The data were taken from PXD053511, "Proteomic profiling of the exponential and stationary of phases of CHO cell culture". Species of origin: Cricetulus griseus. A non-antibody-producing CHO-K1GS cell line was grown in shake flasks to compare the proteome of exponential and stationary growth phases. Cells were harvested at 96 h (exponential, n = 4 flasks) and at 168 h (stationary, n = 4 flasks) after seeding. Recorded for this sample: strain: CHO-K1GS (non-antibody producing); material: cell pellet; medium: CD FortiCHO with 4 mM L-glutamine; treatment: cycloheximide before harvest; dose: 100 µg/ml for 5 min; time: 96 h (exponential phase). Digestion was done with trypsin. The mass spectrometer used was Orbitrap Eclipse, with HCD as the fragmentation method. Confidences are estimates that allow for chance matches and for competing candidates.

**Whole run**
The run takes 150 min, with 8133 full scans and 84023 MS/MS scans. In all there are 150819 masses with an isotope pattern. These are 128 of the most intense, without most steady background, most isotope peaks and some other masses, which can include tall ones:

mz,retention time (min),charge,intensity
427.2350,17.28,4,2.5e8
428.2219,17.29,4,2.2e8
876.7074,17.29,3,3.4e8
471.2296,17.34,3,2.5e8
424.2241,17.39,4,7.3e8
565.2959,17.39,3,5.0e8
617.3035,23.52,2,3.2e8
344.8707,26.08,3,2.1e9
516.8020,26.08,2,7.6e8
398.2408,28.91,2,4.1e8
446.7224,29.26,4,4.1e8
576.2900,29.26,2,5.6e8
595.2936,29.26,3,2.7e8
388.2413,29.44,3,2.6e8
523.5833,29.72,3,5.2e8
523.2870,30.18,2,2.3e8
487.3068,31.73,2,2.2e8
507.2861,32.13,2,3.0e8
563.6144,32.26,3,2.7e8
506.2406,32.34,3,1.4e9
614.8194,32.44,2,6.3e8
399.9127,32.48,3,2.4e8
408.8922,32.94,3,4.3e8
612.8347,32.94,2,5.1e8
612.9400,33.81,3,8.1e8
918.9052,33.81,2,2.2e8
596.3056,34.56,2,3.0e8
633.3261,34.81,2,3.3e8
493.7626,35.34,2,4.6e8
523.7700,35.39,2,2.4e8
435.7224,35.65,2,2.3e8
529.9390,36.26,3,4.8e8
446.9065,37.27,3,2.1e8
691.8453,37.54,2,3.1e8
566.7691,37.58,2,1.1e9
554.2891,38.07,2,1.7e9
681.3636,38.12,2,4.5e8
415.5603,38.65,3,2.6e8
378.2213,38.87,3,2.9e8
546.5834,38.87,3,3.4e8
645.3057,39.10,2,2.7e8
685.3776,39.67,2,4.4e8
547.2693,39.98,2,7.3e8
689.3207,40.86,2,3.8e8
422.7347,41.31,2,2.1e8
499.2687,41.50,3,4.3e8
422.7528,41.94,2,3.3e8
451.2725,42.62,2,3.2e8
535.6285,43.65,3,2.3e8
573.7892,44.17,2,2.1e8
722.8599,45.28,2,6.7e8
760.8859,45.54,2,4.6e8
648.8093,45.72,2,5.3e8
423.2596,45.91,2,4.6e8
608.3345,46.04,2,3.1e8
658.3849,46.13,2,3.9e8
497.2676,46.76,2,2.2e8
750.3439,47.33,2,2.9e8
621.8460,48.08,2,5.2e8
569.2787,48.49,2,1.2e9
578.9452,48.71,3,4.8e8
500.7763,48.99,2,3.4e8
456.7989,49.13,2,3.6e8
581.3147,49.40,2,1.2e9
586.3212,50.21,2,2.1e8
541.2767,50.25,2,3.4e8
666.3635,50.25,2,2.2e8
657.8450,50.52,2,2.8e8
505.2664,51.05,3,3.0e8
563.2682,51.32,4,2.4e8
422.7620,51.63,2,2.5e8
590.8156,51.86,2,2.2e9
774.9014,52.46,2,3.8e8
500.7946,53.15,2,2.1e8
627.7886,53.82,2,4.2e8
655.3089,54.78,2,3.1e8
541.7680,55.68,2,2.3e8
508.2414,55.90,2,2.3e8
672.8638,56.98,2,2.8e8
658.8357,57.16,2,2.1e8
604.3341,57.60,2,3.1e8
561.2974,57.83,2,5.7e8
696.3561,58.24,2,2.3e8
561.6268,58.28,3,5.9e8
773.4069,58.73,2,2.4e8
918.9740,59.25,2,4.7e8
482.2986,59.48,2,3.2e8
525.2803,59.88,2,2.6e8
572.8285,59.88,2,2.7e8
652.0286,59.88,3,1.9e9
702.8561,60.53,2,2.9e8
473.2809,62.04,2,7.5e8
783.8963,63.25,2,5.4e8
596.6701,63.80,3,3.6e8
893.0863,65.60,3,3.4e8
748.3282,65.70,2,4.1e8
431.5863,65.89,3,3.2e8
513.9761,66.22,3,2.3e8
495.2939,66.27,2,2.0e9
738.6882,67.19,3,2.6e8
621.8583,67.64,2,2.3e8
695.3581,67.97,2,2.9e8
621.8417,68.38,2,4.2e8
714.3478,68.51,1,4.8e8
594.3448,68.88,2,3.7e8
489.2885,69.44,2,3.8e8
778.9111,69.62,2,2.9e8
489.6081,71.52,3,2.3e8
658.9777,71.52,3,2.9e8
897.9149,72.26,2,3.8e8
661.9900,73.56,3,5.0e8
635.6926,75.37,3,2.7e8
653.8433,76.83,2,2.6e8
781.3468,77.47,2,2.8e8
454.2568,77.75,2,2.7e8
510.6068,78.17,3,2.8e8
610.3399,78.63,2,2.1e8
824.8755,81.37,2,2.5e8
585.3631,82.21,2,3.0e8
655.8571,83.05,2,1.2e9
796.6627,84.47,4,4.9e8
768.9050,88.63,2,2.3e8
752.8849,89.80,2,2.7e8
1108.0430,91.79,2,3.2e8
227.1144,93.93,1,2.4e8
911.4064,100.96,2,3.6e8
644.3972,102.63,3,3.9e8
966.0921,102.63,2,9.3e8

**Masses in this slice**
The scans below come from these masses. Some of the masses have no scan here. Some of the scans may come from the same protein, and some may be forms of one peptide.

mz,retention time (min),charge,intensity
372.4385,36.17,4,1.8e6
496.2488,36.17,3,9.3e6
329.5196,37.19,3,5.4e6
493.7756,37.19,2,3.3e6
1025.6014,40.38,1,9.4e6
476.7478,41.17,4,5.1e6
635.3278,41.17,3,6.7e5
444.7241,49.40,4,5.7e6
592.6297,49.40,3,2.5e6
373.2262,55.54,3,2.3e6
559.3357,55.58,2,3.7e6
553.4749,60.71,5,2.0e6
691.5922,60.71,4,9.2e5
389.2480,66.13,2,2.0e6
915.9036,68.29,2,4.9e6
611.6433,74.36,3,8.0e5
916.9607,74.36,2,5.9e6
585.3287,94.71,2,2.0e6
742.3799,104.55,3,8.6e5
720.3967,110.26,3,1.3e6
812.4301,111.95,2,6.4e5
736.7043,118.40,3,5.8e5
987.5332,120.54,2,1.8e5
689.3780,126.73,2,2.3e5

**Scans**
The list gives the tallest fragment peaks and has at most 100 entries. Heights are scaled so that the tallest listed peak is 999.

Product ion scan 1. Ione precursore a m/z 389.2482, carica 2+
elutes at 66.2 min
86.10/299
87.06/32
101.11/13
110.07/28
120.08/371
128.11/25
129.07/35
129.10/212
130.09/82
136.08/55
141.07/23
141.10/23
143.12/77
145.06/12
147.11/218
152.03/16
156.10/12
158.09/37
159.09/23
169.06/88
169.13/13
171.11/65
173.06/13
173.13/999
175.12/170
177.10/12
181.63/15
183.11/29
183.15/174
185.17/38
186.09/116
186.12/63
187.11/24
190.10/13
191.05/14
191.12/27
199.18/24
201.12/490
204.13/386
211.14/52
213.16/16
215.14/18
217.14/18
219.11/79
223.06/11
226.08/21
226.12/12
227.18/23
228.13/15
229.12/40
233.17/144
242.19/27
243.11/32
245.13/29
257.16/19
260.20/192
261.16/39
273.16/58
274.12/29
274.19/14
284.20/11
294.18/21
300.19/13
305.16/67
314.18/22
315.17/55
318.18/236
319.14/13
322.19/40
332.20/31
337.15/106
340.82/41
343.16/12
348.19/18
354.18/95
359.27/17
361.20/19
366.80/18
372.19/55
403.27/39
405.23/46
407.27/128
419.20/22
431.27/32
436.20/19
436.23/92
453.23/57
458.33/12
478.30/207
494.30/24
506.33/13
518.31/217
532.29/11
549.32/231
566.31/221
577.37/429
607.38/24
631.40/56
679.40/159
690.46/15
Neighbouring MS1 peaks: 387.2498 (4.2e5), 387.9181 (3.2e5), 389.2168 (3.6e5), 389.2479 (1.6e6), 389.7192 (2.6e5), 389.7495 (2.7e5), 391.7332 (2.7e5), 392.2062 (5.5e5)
Sequence: SLVAFLK (confidence 99%)
Protein: Protein disulfide-isomerase A5 (H671_4g11747, A0A061I5T5)
Explained peaks:
y1	147.11
y2	260.20
y3	407.27
y4	478.30
y5	577.37
y6	690.46
b2	201.12
b3	300.19
y1-18	129.10
y1-17	130.09
y2-18	242.19
b2-18	183.11
a2	173.13
internal VA-28	143.12
internal VA	171.11
internal LV-28	185.17
internal AF-28	191.12
internal LV	213.16
internal AF	219.11
internal FL-28	233.17
internal FL	261.16
internal LVA	284.20
internal VAF	318.18
internal AFL	332.20
internal LVAF	431.27
imm L/I	86.10
imm K	101.11
imm F	120.08

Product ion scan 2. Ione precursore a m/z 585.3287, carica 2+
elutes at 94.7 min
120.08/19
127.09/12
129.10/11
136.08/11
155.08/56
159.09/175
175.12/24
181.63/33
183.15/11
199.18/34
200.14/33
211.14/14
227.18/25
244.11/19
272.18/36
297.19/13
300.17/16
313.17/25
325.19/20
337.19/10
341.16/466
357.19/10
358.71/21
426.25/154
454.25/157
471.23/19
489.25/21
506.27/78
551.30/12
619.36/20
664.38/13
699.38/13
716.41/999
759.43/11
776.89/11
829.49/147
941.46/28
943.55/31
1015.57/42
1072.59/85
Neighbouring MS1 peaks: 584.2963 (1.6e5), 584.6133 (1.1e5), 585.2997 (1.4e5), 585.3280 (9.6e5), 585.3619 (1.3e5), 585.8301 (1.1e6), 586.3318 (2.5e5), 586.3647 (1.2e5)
Sequence: PGWLPLPSFR (confidence 99%)
Protein: Lanosterol 14-alpha demethylase (LOC100762189, G3GXG4)
Explained peaks:
y1	175.12
y4	506.27
y5	619.36
y6	716.41
y6^2	358.71
y7	829.49
y8	1015.57
y9	1072.59
b2	155.08
b3	341.16
b4	454.25
b5	551.30
b6	664.38
y4-17	489.25
y6-17	699.38
a2	127.09
a3	313.17
a4	426.25
internal LP-28	183.15
internal LP	211.14
internal GW	244.11
internal WL-28	272.18
internal WL	300.17
internal GWL	357.19
imm F	120.08
imm W	159.09

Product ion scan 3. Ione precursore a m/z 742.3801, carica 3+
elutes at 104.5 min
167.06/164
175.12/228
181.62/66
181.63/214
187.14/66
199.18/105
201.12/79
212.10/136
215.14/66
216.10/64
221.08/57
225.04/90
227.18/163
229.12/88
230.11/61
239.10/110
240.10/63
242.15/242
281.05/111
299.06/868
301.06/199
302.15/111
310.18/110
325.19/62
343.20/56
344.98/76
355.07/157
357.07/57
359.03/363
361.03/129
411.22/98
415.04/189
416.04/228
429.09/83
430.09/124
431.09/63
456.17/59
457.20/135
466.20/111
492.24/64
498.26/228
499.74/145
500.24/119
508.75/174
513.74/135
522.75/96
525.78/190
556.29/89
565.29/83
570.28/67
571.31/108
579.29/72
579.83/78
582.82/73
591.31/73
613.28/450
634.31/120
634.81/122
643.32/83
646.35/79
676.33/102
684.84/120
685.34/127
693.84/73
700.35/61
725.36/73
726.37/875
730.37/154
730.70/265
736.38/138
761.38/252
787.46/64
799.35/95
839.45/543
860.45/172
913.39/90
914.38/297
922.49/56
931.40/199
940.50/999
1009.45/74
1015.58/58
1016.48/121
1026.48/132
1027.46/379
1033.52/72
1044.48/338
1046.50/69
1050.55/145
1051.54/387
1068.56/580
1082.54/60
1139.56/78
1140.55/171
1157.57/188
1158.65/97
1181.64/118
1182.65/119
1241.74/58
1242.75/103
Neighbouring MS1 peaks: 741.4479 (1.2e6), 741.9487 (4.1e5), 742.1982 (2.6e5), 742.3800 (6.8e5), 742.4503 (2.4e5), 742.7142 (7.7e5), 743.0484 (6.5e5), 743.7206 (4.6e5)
Sequence: QSEEKVDDILQTLLDSTYK (confidence 99%)
Protein: Lanosterol 14-alpha demethylase (LOC100762189, G3GXG4)
Explained peaks:
y2	310.18
y3	411.22
y4	498.26
y5	613.28
y6	726.37
y7	839.45
y8	940.50
y9	1068.56
y10	1181.64
b2	216.10
b8	931.40
b8^2	466.20
b9	1044.48
b9^2	522.75
b10	1157.57
b10^2	579.29
b11^2	643.32
b12^2	693.84
y8-18	922.49
y9-18	1050.55
y9-17	1051.54
y9-18^2	525.78
b4-18	456.17
b7-17	799.35
b8-18	913.39
b8-17	914.38
b8-18^2	457.20
b9-18	1026.48
b9-17	1027.46
b9-18^2	513.74
b10-18	1139.56
b10-17	1140.55
b10-18^2	570.28
b11-18^2	634.31
b12-18^2	684.84
precursor-18^3	736.38
internal TL-28	187.14
internal IL-28	199.18
internal DI-28	201.12
internal QT-18	212.10
internal TL	215.14
internal IL	227.18
internal DI	229.12
internal QT	230.11
internal LQ	242.15
internal KVD	343.20
b11-18^2 13C	634.81
b12-18^2 13C	685.34
y10 13C	1182.65

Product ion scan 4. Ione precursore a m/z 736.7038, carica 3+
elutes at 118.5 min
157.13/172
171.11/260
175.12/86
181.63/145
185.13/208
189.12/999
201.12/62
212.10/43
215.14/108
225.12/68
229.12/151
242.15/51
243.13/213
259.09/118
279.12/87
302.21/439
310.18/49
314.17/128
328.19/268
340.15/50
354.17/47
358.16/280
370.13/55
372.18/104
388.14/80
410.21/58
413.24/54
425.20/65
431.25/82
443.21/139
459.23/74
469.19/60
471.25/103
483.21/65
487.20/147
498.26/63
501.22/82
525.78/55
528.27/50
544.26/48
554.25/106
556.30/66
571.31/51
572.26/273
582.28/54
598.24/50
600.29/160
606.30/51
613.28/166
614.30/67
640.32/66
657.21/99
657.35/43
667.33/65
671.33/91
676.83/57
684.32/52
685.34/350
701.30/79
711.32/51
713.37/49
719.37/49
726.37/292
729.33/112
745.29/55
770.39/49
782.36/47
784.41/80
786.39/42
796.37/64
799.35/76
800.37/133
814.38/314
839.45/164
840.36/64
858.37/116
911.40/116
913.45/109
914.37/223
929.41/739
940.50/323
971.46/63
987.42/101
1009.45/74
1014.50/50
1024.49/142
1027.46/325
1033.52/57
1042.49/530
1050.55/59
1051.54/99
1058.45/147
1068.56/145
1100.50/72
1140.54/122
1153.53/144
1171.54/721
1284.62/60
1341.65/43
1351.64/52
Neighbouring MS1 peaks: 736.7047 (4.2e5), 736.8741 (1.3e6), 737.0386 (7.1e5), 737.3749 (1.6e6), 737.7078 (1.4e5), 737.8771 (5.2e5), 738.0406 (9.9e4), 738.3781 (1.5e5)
Against scan 3, the neutral mass is about 17.03 Da lighter. Shared peaks include scan 3's y2, y4, y5, y6, y7, y8 and y9. Shifted by that mass: scan 3's b8 to 914.37, b9 to 1027.46, b10 to 1140.54.
Sequence: (pyro)-QSEEKVDDILQTLLDSTYK (confidence 99%)
Protein: Lanosterol 14-alpha demethylase (LOC100762189, G3GXG4)
Explained peaks:
y2	310.18
y4	498.26
y5	613.28
y6	726.37
y7	839.45
y8	940.50
y9	1068.56
b6	684.32
b7	799.35
b8	914.37
b9	1027.46
b10	1140.54
y9-18	1050.55
y9-17	1051.54
y9-18^2	525.78
b9-18	1009.45
b12-18	1351.64
internal VDDI	443.21

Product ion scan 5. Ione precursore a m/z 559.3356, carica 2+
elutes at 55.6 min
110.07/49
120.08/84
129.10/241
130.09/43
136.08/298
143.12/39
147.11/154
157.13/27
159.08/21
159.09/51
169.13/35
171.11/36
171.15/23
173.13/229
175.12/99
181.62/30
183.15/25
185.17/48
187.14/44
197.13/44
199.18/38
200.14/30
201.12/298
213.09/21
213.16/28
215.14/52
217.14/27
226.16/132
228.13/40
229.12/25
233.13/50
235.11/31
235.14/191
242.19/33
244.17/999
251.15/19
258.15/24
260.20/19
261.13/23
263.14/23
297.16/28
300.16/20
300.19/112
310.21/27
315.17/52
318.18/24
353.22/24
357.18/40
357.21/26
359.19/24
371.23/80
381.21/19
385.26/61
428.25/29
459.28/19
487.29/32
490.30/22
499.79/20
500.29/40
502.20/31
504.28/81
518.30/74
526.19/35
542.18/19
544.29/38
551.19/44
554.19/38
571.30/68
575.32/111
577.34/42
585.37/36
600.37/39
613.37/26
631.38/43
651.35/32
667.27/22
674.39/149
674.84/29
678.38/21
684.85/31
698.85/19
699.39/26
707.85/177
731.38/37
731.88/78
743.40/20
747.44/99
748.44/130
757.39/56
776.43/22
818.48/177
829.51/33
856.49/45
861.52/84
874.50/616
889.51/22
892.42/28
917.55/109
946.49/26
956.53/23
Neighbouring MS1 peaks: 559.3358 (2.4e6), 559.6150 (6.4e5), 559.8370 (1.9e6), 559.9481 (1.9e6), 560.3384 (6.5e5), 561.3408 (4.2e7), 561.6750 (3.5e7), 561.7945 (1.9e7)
Against scan 1, this peptide measures about 340.17 Da heavier. The peaks in common include that scan's b2, b3 and y1. Shifted by that mass: that scan's y2 to 600.37 (y5 here), y3 to 747.44 (y6 here), y4 to 818.48 (y7 here), y5 to 917.55 (y8 here).
Sequence: SLVAFLKDPK (confidence 99%)
Protein: Protein disulfide-isomerase A5 (H671_4g11747, A0A061I5T5)
Explained peaks:
y1	147.11
y2	244.17
y3	359.19
y4	487.29
y5	600.37
y6	747.44
y7	818.48
y8	917.55
y8^2	459.28
b2	201.12
b3	300.19
b4	371.23
b5	518.30
b6	631.38
b8	874.50
y1-18	129.10
y1-17	130.09
y2-18	226.16
b4-18	353.22
b5-18	500.29
b6-18	613.37
b8-18	856.49
a2	173.13
a5	490.30
internal VA-28	143.12
internal VA	171.11
internal LV-28	185.17
internal DP	213.09
internal LV	213.16
internal LK	242.19
internal VAF	318.18
internal LKD	357.21
internal FLKD	504.28
imm F	120.08

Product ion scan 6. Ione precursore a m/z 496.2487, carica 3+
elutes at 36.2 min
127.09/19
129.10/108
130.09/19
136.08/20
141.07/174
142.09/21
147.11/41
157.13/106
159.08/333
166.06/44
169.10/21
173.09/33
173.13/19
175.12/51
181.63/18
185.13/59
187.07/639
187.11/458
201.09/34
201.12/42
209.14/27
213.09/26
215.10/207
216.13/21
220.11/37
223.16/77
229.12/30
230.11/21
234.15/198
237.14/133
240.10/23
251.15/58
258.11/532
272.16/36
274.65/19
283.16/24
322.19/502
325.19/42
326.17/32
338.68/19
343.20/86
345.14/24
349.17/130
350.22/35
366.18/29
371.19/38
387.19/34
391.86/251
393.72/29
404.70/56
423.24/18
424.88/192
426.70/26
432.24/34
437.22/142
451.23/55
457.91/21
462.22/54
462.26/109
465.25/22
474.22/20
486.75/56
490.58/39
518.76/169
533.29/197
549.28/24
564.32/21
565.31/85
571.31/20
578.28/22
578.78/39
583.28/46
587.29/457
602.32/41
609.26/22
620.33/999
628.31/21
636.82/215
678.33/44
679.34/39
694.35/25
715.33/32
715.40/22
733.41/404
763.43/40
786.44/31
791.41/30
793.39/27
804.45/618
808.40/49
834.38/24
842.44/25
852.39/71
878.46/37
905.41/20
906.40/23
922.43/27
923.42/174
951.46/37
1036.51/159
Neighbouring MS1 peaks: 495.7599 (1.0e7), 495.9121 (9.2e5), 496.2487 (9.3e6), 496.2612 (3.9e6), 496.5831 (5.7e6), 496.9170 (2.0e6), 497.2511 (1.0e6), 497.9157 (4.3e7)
Sequence: DVVHIDNEKDFR (confidence 99%)
Protein: Protein disulfide-isomerase A5 (H671_4g11747, A0A061I5T5)
Explained peaks:
y1	175.12
y2	322.19
y3	437.22
y4	565.31
y4^2	283.16
y5	694.35
y6	808.40
y6^2	404.70
y7	923.42
y7^2	462.22
y8	1036.51
y8^2	518.76
y9^2	587.29
y9^3	391.86
y10^2	636.82
y10^3	424.88
y11^3	457.91
b2	215.10
b4	451.23
b5	564.32
b6	679.34
b7	793.39
b8	922.43
b10^2	583.28
y4-17^2	274.65
y5-18^2	338.68
y7-17	906.40
y9-18^2	578.28
y9-17^2	578.78
y10-17^2	628.31
b8-17	905.41
a2	187.11
a4	423.24
precursor-17^3	490.58
internal VHI	350.22
internal HID	366.18
internal VHID	465.25
Probable second peptide in the scan: GEALSALDSK (2+, m/z 495.76): y1 147.11, b2 187.07, y2 234.15, b3 258.11, y3 349.17, b4 371.19, y4 462.26, y5 533.29, y6 620.33, y7 733.41, y8 804.45

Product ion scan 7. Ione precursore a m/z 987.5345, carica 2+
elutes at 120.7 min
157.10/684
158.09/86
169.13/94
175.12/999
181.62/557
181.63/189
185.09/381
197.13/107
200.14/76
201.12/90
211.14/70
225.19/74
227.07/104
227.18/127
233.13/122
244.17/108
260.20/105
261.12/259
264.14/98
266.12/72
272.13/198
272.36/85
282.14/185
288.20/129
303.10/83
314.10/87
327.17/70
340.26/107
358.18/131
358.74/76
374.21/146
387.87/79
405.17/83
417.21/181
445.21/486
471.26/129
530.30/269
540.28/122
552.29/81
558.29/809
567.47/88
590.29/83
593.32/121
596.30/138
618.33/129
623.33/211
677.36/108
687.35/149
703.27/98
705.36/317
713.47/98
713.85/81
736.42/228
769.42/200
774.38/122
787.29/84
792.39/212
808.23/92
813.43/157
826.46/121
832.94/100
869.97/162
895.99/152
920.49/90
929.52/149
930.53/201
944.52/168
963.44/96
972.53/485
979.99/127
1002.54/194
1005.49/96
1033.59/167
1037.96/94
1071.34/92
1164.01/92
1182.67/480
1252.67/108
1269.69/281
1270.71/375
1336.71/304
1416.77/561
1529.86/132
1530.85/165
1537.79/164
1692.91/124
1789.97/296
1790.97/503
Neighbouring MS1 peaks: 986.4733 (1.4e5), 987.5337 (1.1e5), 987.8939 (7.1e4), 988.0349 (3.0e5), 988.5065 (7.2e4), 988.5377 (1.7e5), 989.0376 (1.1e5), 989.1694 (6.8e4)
Sequence: SPPYIFSPIPFLGHAIAF (confidence 90%)
Protein: Lanosterol 14-alpha demethylase (LOC100762189, G3GXG4)
Explained peaks:
y9	972.53
y11	1182.67
y12	1269.69
y14	1529.86
y15	1692.91
y16	1789.97
b2	185.09
b3	282.14
b4	445.21
b5	558.29
b6	705.36
b7	792.39
b9	1002.54
b13	1416.77
b3-18	264.14
b5-18	540.28
b6-18	687.35
b7-18	774.38
b17-18	1790.97
b17-18^2	895.99
a2	157.10
a4	417.21
a5	530.30
a6	677.36
internal PI	211.14
internal PY-28	233.13
internal PY	261.12
internal GHA	266.12
internal PPY	358.18
internal PYI	374.21
internal PPYI	471.26
internal PFLGH	552.29
internal PPYIF	618.33
internal PFLGHA	623.33
y12 13C	1270.71
y14 13C	1530.85

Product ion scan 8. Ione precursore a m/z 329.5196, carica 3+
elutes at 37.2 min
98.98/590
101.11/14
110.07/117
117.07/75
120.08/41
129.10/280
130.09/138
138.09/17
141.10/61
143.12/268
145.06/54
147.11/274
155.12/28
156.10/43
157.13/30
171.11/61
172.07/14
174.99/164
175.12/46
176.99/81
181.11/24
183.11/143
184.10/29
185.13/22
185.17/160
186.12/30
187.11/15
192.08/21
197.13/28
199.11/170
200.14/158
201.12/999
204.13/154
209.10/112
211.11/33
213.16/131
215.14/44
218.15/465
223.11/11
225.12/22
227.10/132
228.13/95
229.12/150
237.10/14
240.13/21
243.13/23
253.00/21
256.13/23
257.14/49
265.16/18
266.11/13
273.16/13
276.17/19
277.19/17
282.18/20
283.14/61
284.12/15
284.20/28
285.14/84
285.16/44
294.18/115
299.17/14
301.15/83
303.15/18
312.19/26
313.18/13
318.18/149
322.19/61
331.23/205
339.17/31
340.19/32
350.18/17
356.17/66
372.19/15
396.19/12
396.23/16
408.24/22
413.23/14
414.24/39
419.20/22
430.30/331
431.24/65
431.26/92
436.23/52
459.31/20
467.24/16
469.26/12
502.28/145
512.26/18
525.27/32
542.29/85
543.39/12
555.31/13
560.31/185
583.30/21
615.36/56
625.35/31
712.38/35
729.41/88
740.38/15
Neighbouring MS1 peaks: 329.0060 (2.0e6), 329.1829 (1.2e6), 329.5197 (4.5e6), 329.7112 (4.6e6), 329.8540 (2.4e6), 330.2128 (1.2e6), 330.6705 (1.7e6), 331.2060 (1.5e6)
Sequence: SGLNIAHFK (confidence 99%)
Protein: Lanosterol 14-alpha demethylase (LOC100762189, G3GXG4)
Explained peaks:
y1	147.11
y2	294.18
y3	431.24
y4	502.28
y5	615.36
y6	729.41
b2	145.06
b4	372.19
y1-18	129.10
y1-17	130.09
y2-18	276.17
y6-17	712.38
y7-17^2	413.23
b3-18	240.13
a2	117.07
imm K	101.11
imm H	110.07
imm F	120.08

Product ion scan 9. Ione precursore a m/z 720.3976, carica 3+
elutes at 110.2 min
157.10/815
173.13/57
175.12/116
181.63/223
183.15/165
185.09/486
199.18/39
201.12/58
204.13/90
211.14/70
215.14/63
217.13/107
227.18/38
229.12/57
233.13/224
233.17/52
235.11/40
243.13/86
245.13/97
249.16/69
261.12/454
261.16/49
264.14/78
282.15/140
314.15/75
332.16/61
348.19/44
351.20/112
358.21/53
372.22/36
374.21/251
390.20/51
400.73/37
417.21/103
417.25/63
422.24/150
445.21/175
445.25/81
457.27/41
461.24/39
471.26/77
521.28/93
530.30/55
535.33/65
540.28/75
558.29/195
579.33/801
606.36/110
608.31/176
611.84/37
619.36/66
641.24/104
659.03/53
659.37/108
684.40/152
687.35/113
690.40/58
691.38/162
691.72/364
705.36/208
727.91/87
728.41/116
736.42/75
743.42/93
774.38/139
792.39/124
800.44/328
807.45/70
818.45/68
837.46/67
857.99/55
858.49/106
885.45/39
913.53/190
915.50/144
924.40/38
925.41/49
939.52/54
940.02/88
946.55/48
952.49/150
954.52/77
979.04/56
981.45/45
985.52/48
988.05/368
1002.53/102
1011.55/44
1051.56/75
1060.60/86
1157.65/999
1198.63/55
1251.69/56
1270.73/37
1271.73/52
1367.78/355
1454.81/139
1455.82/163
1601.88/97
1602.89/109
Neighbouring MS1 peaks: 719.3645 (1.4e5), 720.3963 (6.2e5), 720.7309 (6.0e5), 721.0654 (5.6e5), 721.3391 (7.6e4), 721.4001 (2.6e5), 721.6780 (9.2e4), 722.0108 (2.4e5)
Compared with scan 7, the neutral mass is about 185.12 Da heavier. Recurring here: scan 7's b2, b3, b4, b5, b6, b7 and b9. Shifted by that mass: scan 7's y9 to 1157.65 (y11 here), y11 to 1367.78 (y13 here), y12 to 1454.81 (y14 here).
Sequence: SPPYIFSPIPFLGHAIAFGK (confidence 99%)
Protein: Lanosterol 14-alpha demethylase (LOC100762189, G3GXG4)
Explained peaks:
y2	204.13
y3	351.20
y4	422.24
y5	535.33
y6	606.36
y7	743.42
y7^2	372.22
y8	800.44
y8^2	400.73
y9	913.53
y9^2	457.27
y10	1060.60
y11	1157.65
y11^2	579.33
y12	1270.73
y13	1367.78
y13^2	684.40
y14	1454.81
y14^2	727.91
y15	1601.88
y16^2	857.99
y17^2	939.52
y18^2	988.05
y18^3	659.03
y19^3	691.38
b2	185.09
b3	282.15
b4	445.21
b5	558.29
b6	705.36
b7	792.39
b9	1002.53
y18-18^2	979.04
b3-18	264.14
b5-18	540.28
b6-18	687.35
b7-18	774.38
a2	157.10
a4	417.21
a5	530.30
internal PI-28	183.15
internal PI	211.14
internal PF-28	217.13
internal PY-28	233.13
internal IF-28	233.17
internal FS	235.11
internal PF	245.13
internal PY	261.12
internal IF	261.16
internal FSP-18	314.15
internal FSP	332.16
internal IFS	348.19
internal IPF	358.21
internal PYI	374.21
internal IFSP	445.25
internal PPYI	471.26
internal PYIF	521.28
internal PYIFS	608.31
y18^3 13C	659.37
y19^3 13C	691.72
y14^2 13C	728.41
y16^2 13C	858.49
y17^2 13C	940.02
y12 13C	1271.73
y14 13C	1455.82
y15 13C	1602.89

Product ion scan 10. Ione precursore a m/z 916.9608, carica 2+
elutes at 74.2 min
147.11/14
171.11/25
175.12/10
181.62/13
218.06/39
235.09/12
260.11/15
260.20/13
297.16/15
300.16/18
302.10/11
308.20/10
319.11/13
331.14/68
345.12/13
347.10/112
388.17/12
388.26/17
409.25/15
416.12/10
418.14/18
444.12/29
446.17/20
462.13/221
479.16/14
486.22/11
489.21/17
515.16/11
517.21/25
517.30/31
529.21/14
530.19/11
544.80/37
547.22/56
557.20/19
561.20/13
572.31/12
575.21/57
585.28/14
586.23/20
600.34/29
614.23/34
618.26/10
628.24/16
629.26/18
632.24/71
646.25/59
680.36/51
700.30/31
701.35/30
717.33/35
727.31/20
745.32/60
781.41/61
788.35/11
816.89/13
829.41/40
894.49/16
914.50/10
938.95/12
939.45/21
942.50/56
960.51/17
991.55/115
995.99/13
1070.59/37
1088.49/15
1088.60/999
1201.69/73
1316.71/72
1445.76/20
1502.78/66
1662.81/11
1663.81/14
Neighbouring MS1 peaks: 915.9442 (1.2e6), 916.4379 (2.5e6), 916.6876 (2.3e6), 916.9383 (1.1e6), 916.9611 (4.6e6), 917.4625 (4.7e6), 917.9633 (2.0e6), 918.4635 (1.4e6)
Sequence: AVC(cam)GEDLPPLTYEQLK (confidence 99%)
Protein: Lanosterol 14-alpha demethylase (LOC100762189, G3GXG4)
Explained peaks:
y1	147.11
y2	260.20
y3	388.26
y4	517.30
y5	680.36
y6	781.41
y7	894.49
y8	991.55
y9	1088.60
y9^2	544.80
y10	1201.69
y11	1316.71
y12	1445.76
y13	1502.78
y14	1662.81
b2	171.11
b3	331.14
b4	388.17
b5	517.21
b6	632.24
b7	745.32
y9-18	1070.59
b6-18	614.23
b7-18	727.31
a5	489.21
a7	717.33
internal C(cam)G	218.06
internal VC(cam)	260.11
internal GED	302.10
internal LPP	308.20
internal C(cam)GE	347.10
internal PPLT	409.25
internal VC(cam)GE	446.17
internal C(cam)GED	462.13
internal PPLTY	572.31
internal PPLTYE	701.35
y14 13C	1663.81

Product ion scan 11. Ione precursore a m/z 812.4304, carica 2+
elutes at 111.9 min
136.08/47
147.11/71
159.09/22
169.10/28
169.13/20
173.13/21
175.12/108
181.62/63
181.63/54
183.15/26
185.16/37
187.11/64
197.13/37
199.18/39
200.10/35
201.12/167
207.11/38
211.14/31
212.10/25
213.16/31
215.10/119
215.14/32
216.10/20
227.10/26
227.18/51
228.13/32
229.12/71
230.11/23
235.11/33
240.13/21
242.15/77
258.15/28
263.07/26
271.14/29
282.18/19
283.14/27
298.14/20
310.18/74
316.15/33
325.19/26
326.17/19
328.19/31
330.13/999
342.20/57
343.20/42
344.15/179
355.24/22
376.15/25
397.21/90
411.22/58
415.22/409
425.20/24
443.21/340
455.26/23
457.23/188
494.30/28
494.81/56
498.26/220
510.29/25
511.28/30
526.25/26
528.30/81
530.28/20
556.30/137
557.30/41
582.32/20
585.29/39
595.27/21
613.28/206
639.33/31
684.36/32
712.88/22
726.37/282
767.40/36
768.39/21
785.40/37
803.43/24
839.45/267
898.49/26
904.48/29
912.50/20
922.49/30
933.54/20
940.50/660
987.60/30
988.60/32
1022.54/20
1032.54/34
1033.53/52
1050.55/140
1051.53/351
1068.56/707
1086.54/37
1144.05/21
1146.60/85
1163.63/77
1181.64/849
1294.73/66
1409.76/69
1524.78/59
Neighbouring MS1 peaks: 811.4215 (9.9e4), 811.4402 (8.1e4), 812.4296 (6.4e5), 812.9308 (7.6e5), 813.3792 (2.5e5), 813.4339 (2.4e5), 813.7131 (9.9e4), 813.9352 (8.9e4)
Against scan 3, this peptide measures about 601.27 Da lighter. The peaks in common include that scan's y3, y4, y5, y6, y7, y8, y9 and y10. Moved by the same mass: scan 3's b8 to 330.13 (b3 here), b9 to 443.21 (b4 here), b10 to 556.30 (b5 here).
Sequence: VDDILQTLLDSTYK (confidence 99%)
Protein: Lanosterol 14-alpha demethylase (LOC100762189, G3GXG4)
Explained peaks:
y1	147.11
y2	310.18
y3	411.22
y4	498.26
y5	613.28
y6	726.37
y7	839.45
y8	940.50
y9	1068.56
y10	1181.64
y11	1294.73
y12	1409.76
y13	1524.78
b2	215.10
b3	330.13
b4	443.21
b5	556.30
b6	684.36
b7	785.40
b8	898.49
y5-18	595.27
y8-18	922.49
y9-18	1050.55
y9-17	1051.53
y10-18	1163.63
y10-18^2	582.32
b4-18	425.20
b7-18	767.40
a2	187.11
a4	415.22
a5	528.30
precursor-18^2	803.43
internal TL-18	197.13
internal IL-28	199.18
internal DI-28	201.12
internal QT-18	212.10
internal TL	215.14
internal IL	227.18
internal DI	229.12
internal QT	230.11
internal LQ	242.15
internal LDS-18	298.14
internal LDS	316.15
internal LQT-18	325.19
internal DIL	342.20
internal LQT	343.20
internal DDI	344.15
internal ILQ	355.24
internal DDIL	457.23
imm Y	136.08

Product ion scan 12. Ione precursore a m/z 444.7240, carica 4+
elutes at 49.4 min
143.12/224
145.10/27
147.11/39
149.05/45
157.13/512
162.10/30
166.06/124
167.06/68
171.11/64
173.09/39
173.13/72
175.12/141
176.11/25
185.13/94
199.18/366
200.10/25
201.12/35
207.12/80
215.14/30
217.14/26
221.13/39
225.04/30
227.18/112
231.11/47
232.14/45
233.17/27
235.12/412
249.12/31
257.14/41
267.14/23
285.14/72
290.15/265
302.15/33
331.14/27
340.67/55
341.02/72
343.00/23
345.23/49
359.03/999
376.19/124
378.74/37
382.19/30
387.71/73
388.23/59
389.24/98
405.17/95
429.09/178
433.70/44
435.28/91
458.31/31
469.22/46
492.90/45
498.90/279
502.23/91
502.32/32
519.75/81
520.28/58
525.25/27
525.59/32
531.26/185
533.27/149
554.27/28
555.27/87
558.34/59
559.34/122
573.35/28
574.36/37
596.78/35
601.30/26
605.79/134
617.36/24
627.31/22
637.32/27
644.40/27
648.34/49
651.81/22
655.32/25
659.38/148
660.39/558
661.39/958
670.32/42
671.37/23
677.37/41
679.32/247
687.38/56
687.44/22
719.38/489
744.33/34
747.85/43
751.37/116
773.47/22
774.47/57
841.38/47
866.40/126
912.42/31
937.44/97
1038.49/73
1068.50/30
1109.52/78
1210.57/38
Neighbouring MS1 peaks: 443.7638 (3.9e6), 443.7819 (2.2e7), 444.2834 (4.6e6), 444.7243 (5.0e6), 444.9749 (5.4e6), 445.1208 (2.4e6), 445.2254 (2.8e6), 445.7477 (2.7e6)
Sequence: AIPHFTATADAFKDDR (confidence 99%)
Protein: Protein disulfide-isomerase A5 (H671_4g11747, A0A061I5T5)
Explained peaks:
y1	175.12
y2	290.15
y3	405.17
y4	533.27
y4^2	267.14
y5^2	340.67
y6	751.37
y6^2	376.19
y7	866.40
y7^2	433.70
y8	937.44
y8^2	469.22
y9	1038.49
y9^2	519.75
y10	1109.52
y10^2	555.27
y11	1210.57
y11^2	605.79
y12^2	679.32
y13^2	747.85
y13^3	498.90
y14^3	531.26
b2	185.13
y11-18^2	596.78
y12-18^2	670.32
a2	157.13
internal PHF	382.19
internal PHFTA	554.27
internal PHFTAT	655.32

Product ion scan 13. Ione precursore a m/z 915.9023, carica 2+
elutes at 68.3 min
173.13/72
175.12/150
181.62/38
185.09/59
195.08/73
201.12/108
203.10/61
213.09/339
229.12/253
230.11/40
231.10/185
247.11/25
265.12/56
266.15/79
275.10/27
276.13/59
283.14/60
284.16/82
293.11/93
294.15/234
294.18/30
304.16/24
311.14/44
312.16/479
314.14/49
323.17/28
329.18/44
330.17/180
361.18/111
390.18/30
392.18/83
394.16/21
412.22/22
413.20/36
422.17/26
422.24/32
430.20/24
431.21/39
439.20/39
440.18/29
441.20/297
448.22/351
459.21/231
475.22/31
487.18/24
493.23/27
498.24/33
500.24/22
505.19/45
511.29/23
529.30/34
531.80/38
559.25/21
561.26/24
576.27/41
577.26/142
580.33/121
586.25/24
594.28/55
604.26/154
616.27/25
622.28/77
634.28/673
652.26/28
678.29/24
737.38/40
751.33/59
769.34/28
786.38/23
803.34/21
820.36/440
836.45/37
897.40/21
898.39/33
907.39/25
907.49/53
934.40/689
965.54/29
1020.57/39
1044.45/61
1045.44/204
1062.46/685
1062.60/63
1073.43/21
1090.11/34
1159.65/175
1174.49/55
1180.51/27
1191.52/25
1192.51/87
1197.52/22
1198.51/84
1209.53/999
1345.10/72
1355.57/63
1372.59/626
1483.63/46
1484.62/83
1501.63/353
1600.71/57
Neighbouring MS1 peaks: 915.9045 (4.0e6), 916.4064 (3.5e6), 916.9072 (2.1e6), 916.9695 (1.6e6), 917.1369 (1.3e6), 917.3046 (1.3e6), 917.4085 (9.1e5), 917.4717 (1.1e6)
Sequence: ETVEYFQNWGESGER (confidence 99%)
Protein: Lanosterol 14-alpha demethylase (LOC100762189, G3GXG4)
Explained peaks:
y1	175.12
y2	304.16
y3	361.18
y4	448.22
y5	577.26
y6	634.28
y7	820.36
y8	934.40
y9	1062.46
y10	1209.53
y11	1372.59
y12	1501.63
y13	1600.71
b2	231.10
b3	330.17
b4	459.21
b5	622.28
b6	769.34
b7	897.40
b9	1197.52
y5-18	559.25
y6-18	616.27
y7-17	803.34
y9-18	1044.45
y9-17	1045.44
y10-18	1191.52
y10-17	1192.51
y11-17	1355.57
y11-17^2	678.29
y12-18	1483.63
y12-17	1484.62
b2-18	213.09
b3-18	312.16
b4-18	441.20
b5-18	604.26
a2	203.10
a4	431.21
a5	594.28
precursor-17^2	907.39
internal TV-28	173.13
internal TV	201.12
internal VE	229.12
internal EY-28	265.12
internal EY-18	275.10
internal FQ	276.13
internal YF-28	283.14
internal EY	293.11
internal YF	311.14
internal FQN	390.18
internal VEY	392.18
internal EYF-18	422.17
internal YFQ	439.20
internal EYF	440.18
internal TVEY	493.23

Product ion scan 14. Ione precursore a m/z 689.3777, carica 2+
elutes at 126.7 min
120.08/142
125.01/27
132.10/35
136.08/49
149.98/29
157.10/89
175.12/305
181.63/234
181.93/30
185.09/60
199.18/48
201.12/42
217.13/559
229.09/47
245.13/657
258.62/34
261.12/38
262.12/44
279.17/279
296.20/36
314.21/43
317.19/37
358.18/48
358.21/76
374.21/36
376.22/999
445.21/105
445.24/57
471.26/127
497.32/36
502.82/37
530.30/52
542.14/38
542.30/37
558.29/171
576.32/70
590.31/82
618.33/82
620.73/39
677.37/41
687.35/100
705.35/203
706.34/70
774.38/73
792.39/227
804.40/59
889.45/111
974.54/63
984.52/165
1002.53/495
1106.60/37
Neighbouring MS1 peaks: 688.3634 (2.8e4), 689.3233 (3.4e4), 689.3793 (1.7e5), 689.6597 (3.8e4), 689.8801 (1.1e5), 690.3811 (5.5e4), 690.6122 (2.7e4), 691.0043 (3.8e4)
Relative to scan 7, this peptide measures about 596.31 Da lighter. Recurring here: scan 7's b2, b4, b5, b6, b7 and b9. Moved by the same mass: that scan's y9 to 376.22 (y3 here).
Sequence: SPPYIFSPIPFL (confidence 99%)
Protein: Lanosterol 14-alpha demethylase (LOC100762189, G3GXG4)
Explained peaks:
y1	132.10
y2	279.17
y3	376.22
b2	185.09
b4	445.21
b5	558.29
b6	705.35
b7	792.39
b8	889.45
b9	1002.53
y3-18	358.21
b6-18	687.35
b7-18	774.38
b9-18	984.52
a2	157.10
a5	530.30
a6	677.37
a9	974.54
internal PF-28	217.13
internal PF	245.13
internal PY	261.12
internal PPY	358.18
internal PYI	374.21
internal IFSP	445.24
internal PPYI	471.26
internal PPYIF	618.33
imm F	120.08
imm Y	136.08

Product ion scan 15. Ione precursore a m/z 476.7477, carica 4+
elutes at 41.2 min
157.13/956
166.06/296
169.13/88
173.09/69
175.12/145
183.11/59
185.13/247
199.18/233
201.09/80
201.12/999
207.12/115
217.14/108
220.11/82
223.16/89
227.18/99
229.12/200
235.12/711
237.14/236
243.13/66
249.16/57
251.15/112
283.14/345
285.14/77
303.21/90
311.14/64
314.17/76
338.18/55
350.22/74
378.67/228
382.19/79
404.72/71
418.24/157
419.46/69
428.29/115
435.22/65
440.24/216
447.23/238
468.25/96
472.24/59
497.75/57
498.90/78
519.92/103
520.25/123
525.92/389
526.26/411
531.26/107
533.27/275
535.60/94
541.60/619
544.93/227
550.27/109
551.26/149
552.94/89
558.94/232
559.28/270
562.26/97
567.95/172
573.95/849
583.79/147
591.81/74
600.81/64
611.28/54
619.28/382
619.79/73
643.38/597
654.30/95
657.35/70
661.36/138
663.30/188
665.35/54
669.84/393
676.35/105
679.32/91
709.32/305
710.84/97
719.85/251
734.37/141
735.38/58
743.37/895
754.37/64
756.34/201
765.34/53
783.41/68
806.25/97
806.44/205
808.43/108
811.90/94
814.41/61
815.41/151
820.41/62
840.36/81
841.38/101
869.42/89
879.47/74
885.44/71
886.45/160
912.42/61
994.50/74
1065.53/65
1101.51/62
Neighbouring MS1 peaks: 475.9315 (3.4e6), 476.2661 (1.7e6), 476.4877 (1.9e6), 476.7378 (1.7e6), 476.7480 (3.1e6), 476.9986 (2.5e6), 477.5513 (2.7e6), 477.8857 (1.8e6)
Against scan 12, the neutral mass is about 128.09 Da heavier. Recurring here: that scan's b2. Moved by the same mass, divided by the ion's charge: scan 12's y1 to 303.21 (y2 here), y2 to 418.24 (y3 here), y3 to 533.27 (y4 here), y4 to 661.36 (y5 here), y5^2 to 404.72 (y6^2 here).
Sequence: AIPHFTATADAFKDDRK (confidence 99%)
Protein: Protein disulfide-isomerase A5 (H671_4g11747, A0A061I5T5)
Explained peaks:
y2	303.21
y3	418.24
y4	533.27
y5	661.36
y6	808.43
y6^2	404.72
y7	879.47
y7^2	440.24
y8	994.50
y8^2	497.75
y9	1065.53
y10^2	583.79
y12^2	669.84
y13^2	743.37
y14^2	811.90
y14^3	541.60
y15^3	573.95
b2	185.13
y13-18^2	734.37
a2	157.13
internal PHF	382.19

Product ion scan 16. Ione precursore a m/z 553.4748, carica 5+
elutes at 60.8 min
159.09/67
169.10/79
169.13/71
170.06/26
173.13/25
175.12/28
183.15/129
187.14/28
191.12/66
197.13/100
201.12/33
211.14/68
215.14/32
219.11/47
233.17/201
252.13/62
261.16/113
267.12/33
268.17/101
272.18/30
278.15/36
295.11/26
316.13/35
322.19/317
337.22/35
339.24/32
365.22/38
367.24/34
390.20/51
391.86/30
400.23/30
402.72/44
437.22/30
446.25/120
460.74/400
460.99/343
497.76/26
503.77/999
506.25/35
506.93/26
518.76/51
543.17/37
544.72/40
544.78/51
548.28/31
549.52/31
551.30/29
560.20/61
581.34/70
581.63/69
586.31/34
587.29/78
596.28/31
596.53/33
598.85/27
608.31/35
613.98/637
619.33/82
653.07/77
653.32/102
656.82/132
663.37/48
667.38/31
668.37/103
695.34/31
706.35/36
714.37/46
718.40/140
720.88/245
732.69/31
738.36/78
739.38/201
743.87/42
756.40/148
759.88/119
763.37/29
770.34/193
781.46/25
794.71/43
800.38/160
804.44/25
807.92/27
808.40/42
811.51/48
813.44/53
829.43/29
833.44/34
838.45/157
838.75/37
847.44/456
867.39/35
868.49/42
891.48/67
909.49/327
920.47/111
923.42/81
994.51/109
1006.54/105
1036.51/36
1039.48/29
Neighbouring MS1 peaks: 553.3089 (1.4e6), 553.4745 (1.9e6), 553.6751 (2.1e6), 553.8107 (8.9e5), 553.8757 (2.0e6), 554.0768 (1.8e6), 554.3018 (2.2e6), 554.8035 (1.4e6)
Relative to scan 6, the neutral mass is about 1276.61 Da heavier. Shared peaks include that scan's y2, y3, y6, y7, y8, y8^2, y9^2 and y9^3.
Sequence: GPPLWEEDPGAKDVVHIDNEKDFR (confidence 99%)
Protein: Protein disulfide-isomerase A5 (H671_4g11747, A0A061I5T5)
Explained peaks:
y1	175.12
y2	322.19
y3	437.22
y3^2	219.11
y6	808.40
y7	923.42
y8	1036.51
y8^2	518.76
y9^2	587.29
y9^3	391.86
y12^2	743.87
y13^2	807.92
y15^3	581.63
y16^2	920.47
y16^3	613.98
y18^3	695.34
y19^3	738.36
y20^3	800.38
b3	252.13
b4	365.22
b5	551.30
y4-17	548.28
a4	337.22
internal WEED	560.20
internal PLWEED	770.34
imm W	159.09
Probable second peptide in the scan: LFEVIETEK (2+, m/z 554.30): b2 261.16, b3 390.20, y4 506.25, y5 619.33, y6 718.40, y7 847.44, y8 994.51

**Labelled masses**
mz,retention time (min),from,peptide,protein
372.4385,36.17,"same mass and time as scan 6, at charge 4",DVVHIDNEKDFR,Protein disulfide-isomerase A5 (A0A061I5T5)
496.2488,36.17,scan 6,DVVHIDNEKDFR,Protein disulfide-isomerase A5 (A0A061I5T5)
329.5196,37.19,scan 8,SGLNIAHFK,Lanosterol 14-alpha demethylase (G3GXG4)
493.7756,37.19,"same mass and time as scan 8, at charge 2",SGLNIAHFK,Lanosterol 14-alpha demethylase (G3GXG4)
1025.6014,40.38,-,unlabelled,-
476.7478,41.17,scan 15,AIPHFTATADAFKDDRK,Protein disulfide-isomerase A5 (A0A061I5T5)
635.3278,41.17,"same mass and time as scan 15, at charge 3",AIPHFTATADAFKDDRK,Protein disulfide-isomerase A5 (A0A061I5T5)
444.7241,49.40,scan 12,AIPHFTATADAFKDDR,Protein disulfide-isomerase A5 (A0A061I5T5)
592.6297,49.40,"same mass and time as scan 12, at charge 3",AIPHFTATADAFKDDR,Protein disulfide-isomerase A5 (A0A061I5T5)
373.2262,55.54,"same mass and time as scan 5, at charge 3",SLVAFLKDPK,Protein disulfide-isomerase A5 (A0A061I5T5)
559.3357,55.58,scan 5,SLVAFLKDPK,Protein disulfide-isomerase A5 (A0A061I5T5)
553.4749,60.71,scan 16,GPPLWEEDPGAKDVVHIDNEKDFR,Protein disulfide-isomerase A5 (A0A061I5T5)
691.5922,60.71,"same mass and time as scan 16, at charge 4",GPPLWEEDPGAKDVVHIDNEKDFR,Protein disulfide-isomerase A5 (A0A061I5T5)
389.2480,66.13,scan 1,SLVAFLK,Protein disulfide-isomerase A5 (A0A061I5T5)
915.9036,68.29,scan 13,ETVEYFQNWGESGER,Lanosterol 14-alpha demethylase (G3GXG4)
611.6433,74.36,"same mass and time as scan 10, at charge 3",AVC(cam)GEDLPPLTYEQLK,Lanosterol 14-alpha demethylase (G3GXG4)
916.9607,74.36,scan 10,AVC(cam)GEDLPPLTYEQLK,Lanosterol 14-alpha demethylase (G3GXG4)
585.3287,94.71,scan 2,PGWLPLPSFR,Lanosterol 14-alpha demethylase (G3GXG4)
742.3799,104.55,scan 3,QSEEKVDDILQTLLDSTYK,Lanosterol 14-alpha demethylase (G3GXG4)
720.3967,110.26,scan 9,SPPYIFSPIPFLGHAIAFGK,Lanosterol 14-alpha demethylase (G3GXG4)
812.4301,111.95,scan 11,VDDILQTLLDSTYK,Lanosterol 14-alpha demethylase (G3GXG4)
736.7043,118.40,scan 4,(pyro)-QSEEKVDDILQTLLDSTYK,Lanosterol 14-alpha demethylase (G3GXG4)
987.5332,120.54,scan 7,SPPYIFSPIPFLGHAIAF,Lanosterol 14-alpha demethylase (G3GXG4)
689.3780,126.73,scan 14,SPPYIFSPIPFL,Lanosterol 14-alpha demethylase (G3GXG4)

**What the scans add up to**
- Scans 1, 5, 6, 12, 15 and 16: 6 peptides of Protein disulfide-isomerase A5 (H671_4g11747, A0A061I5T5). These scans cover residues 188-221 and 490-506 of its 577 residues.
- Scans 2, 3, 4, 7, 8, 9, 10, 11, 13 and 14: 9 peptides of Lanosterol 14-alpha demethylase (LOC100762189, G3GXG4). These scans cover residues 60-79, 161-169, 178-192, 242-251, 273-291 and 343-358 of its 503 residues.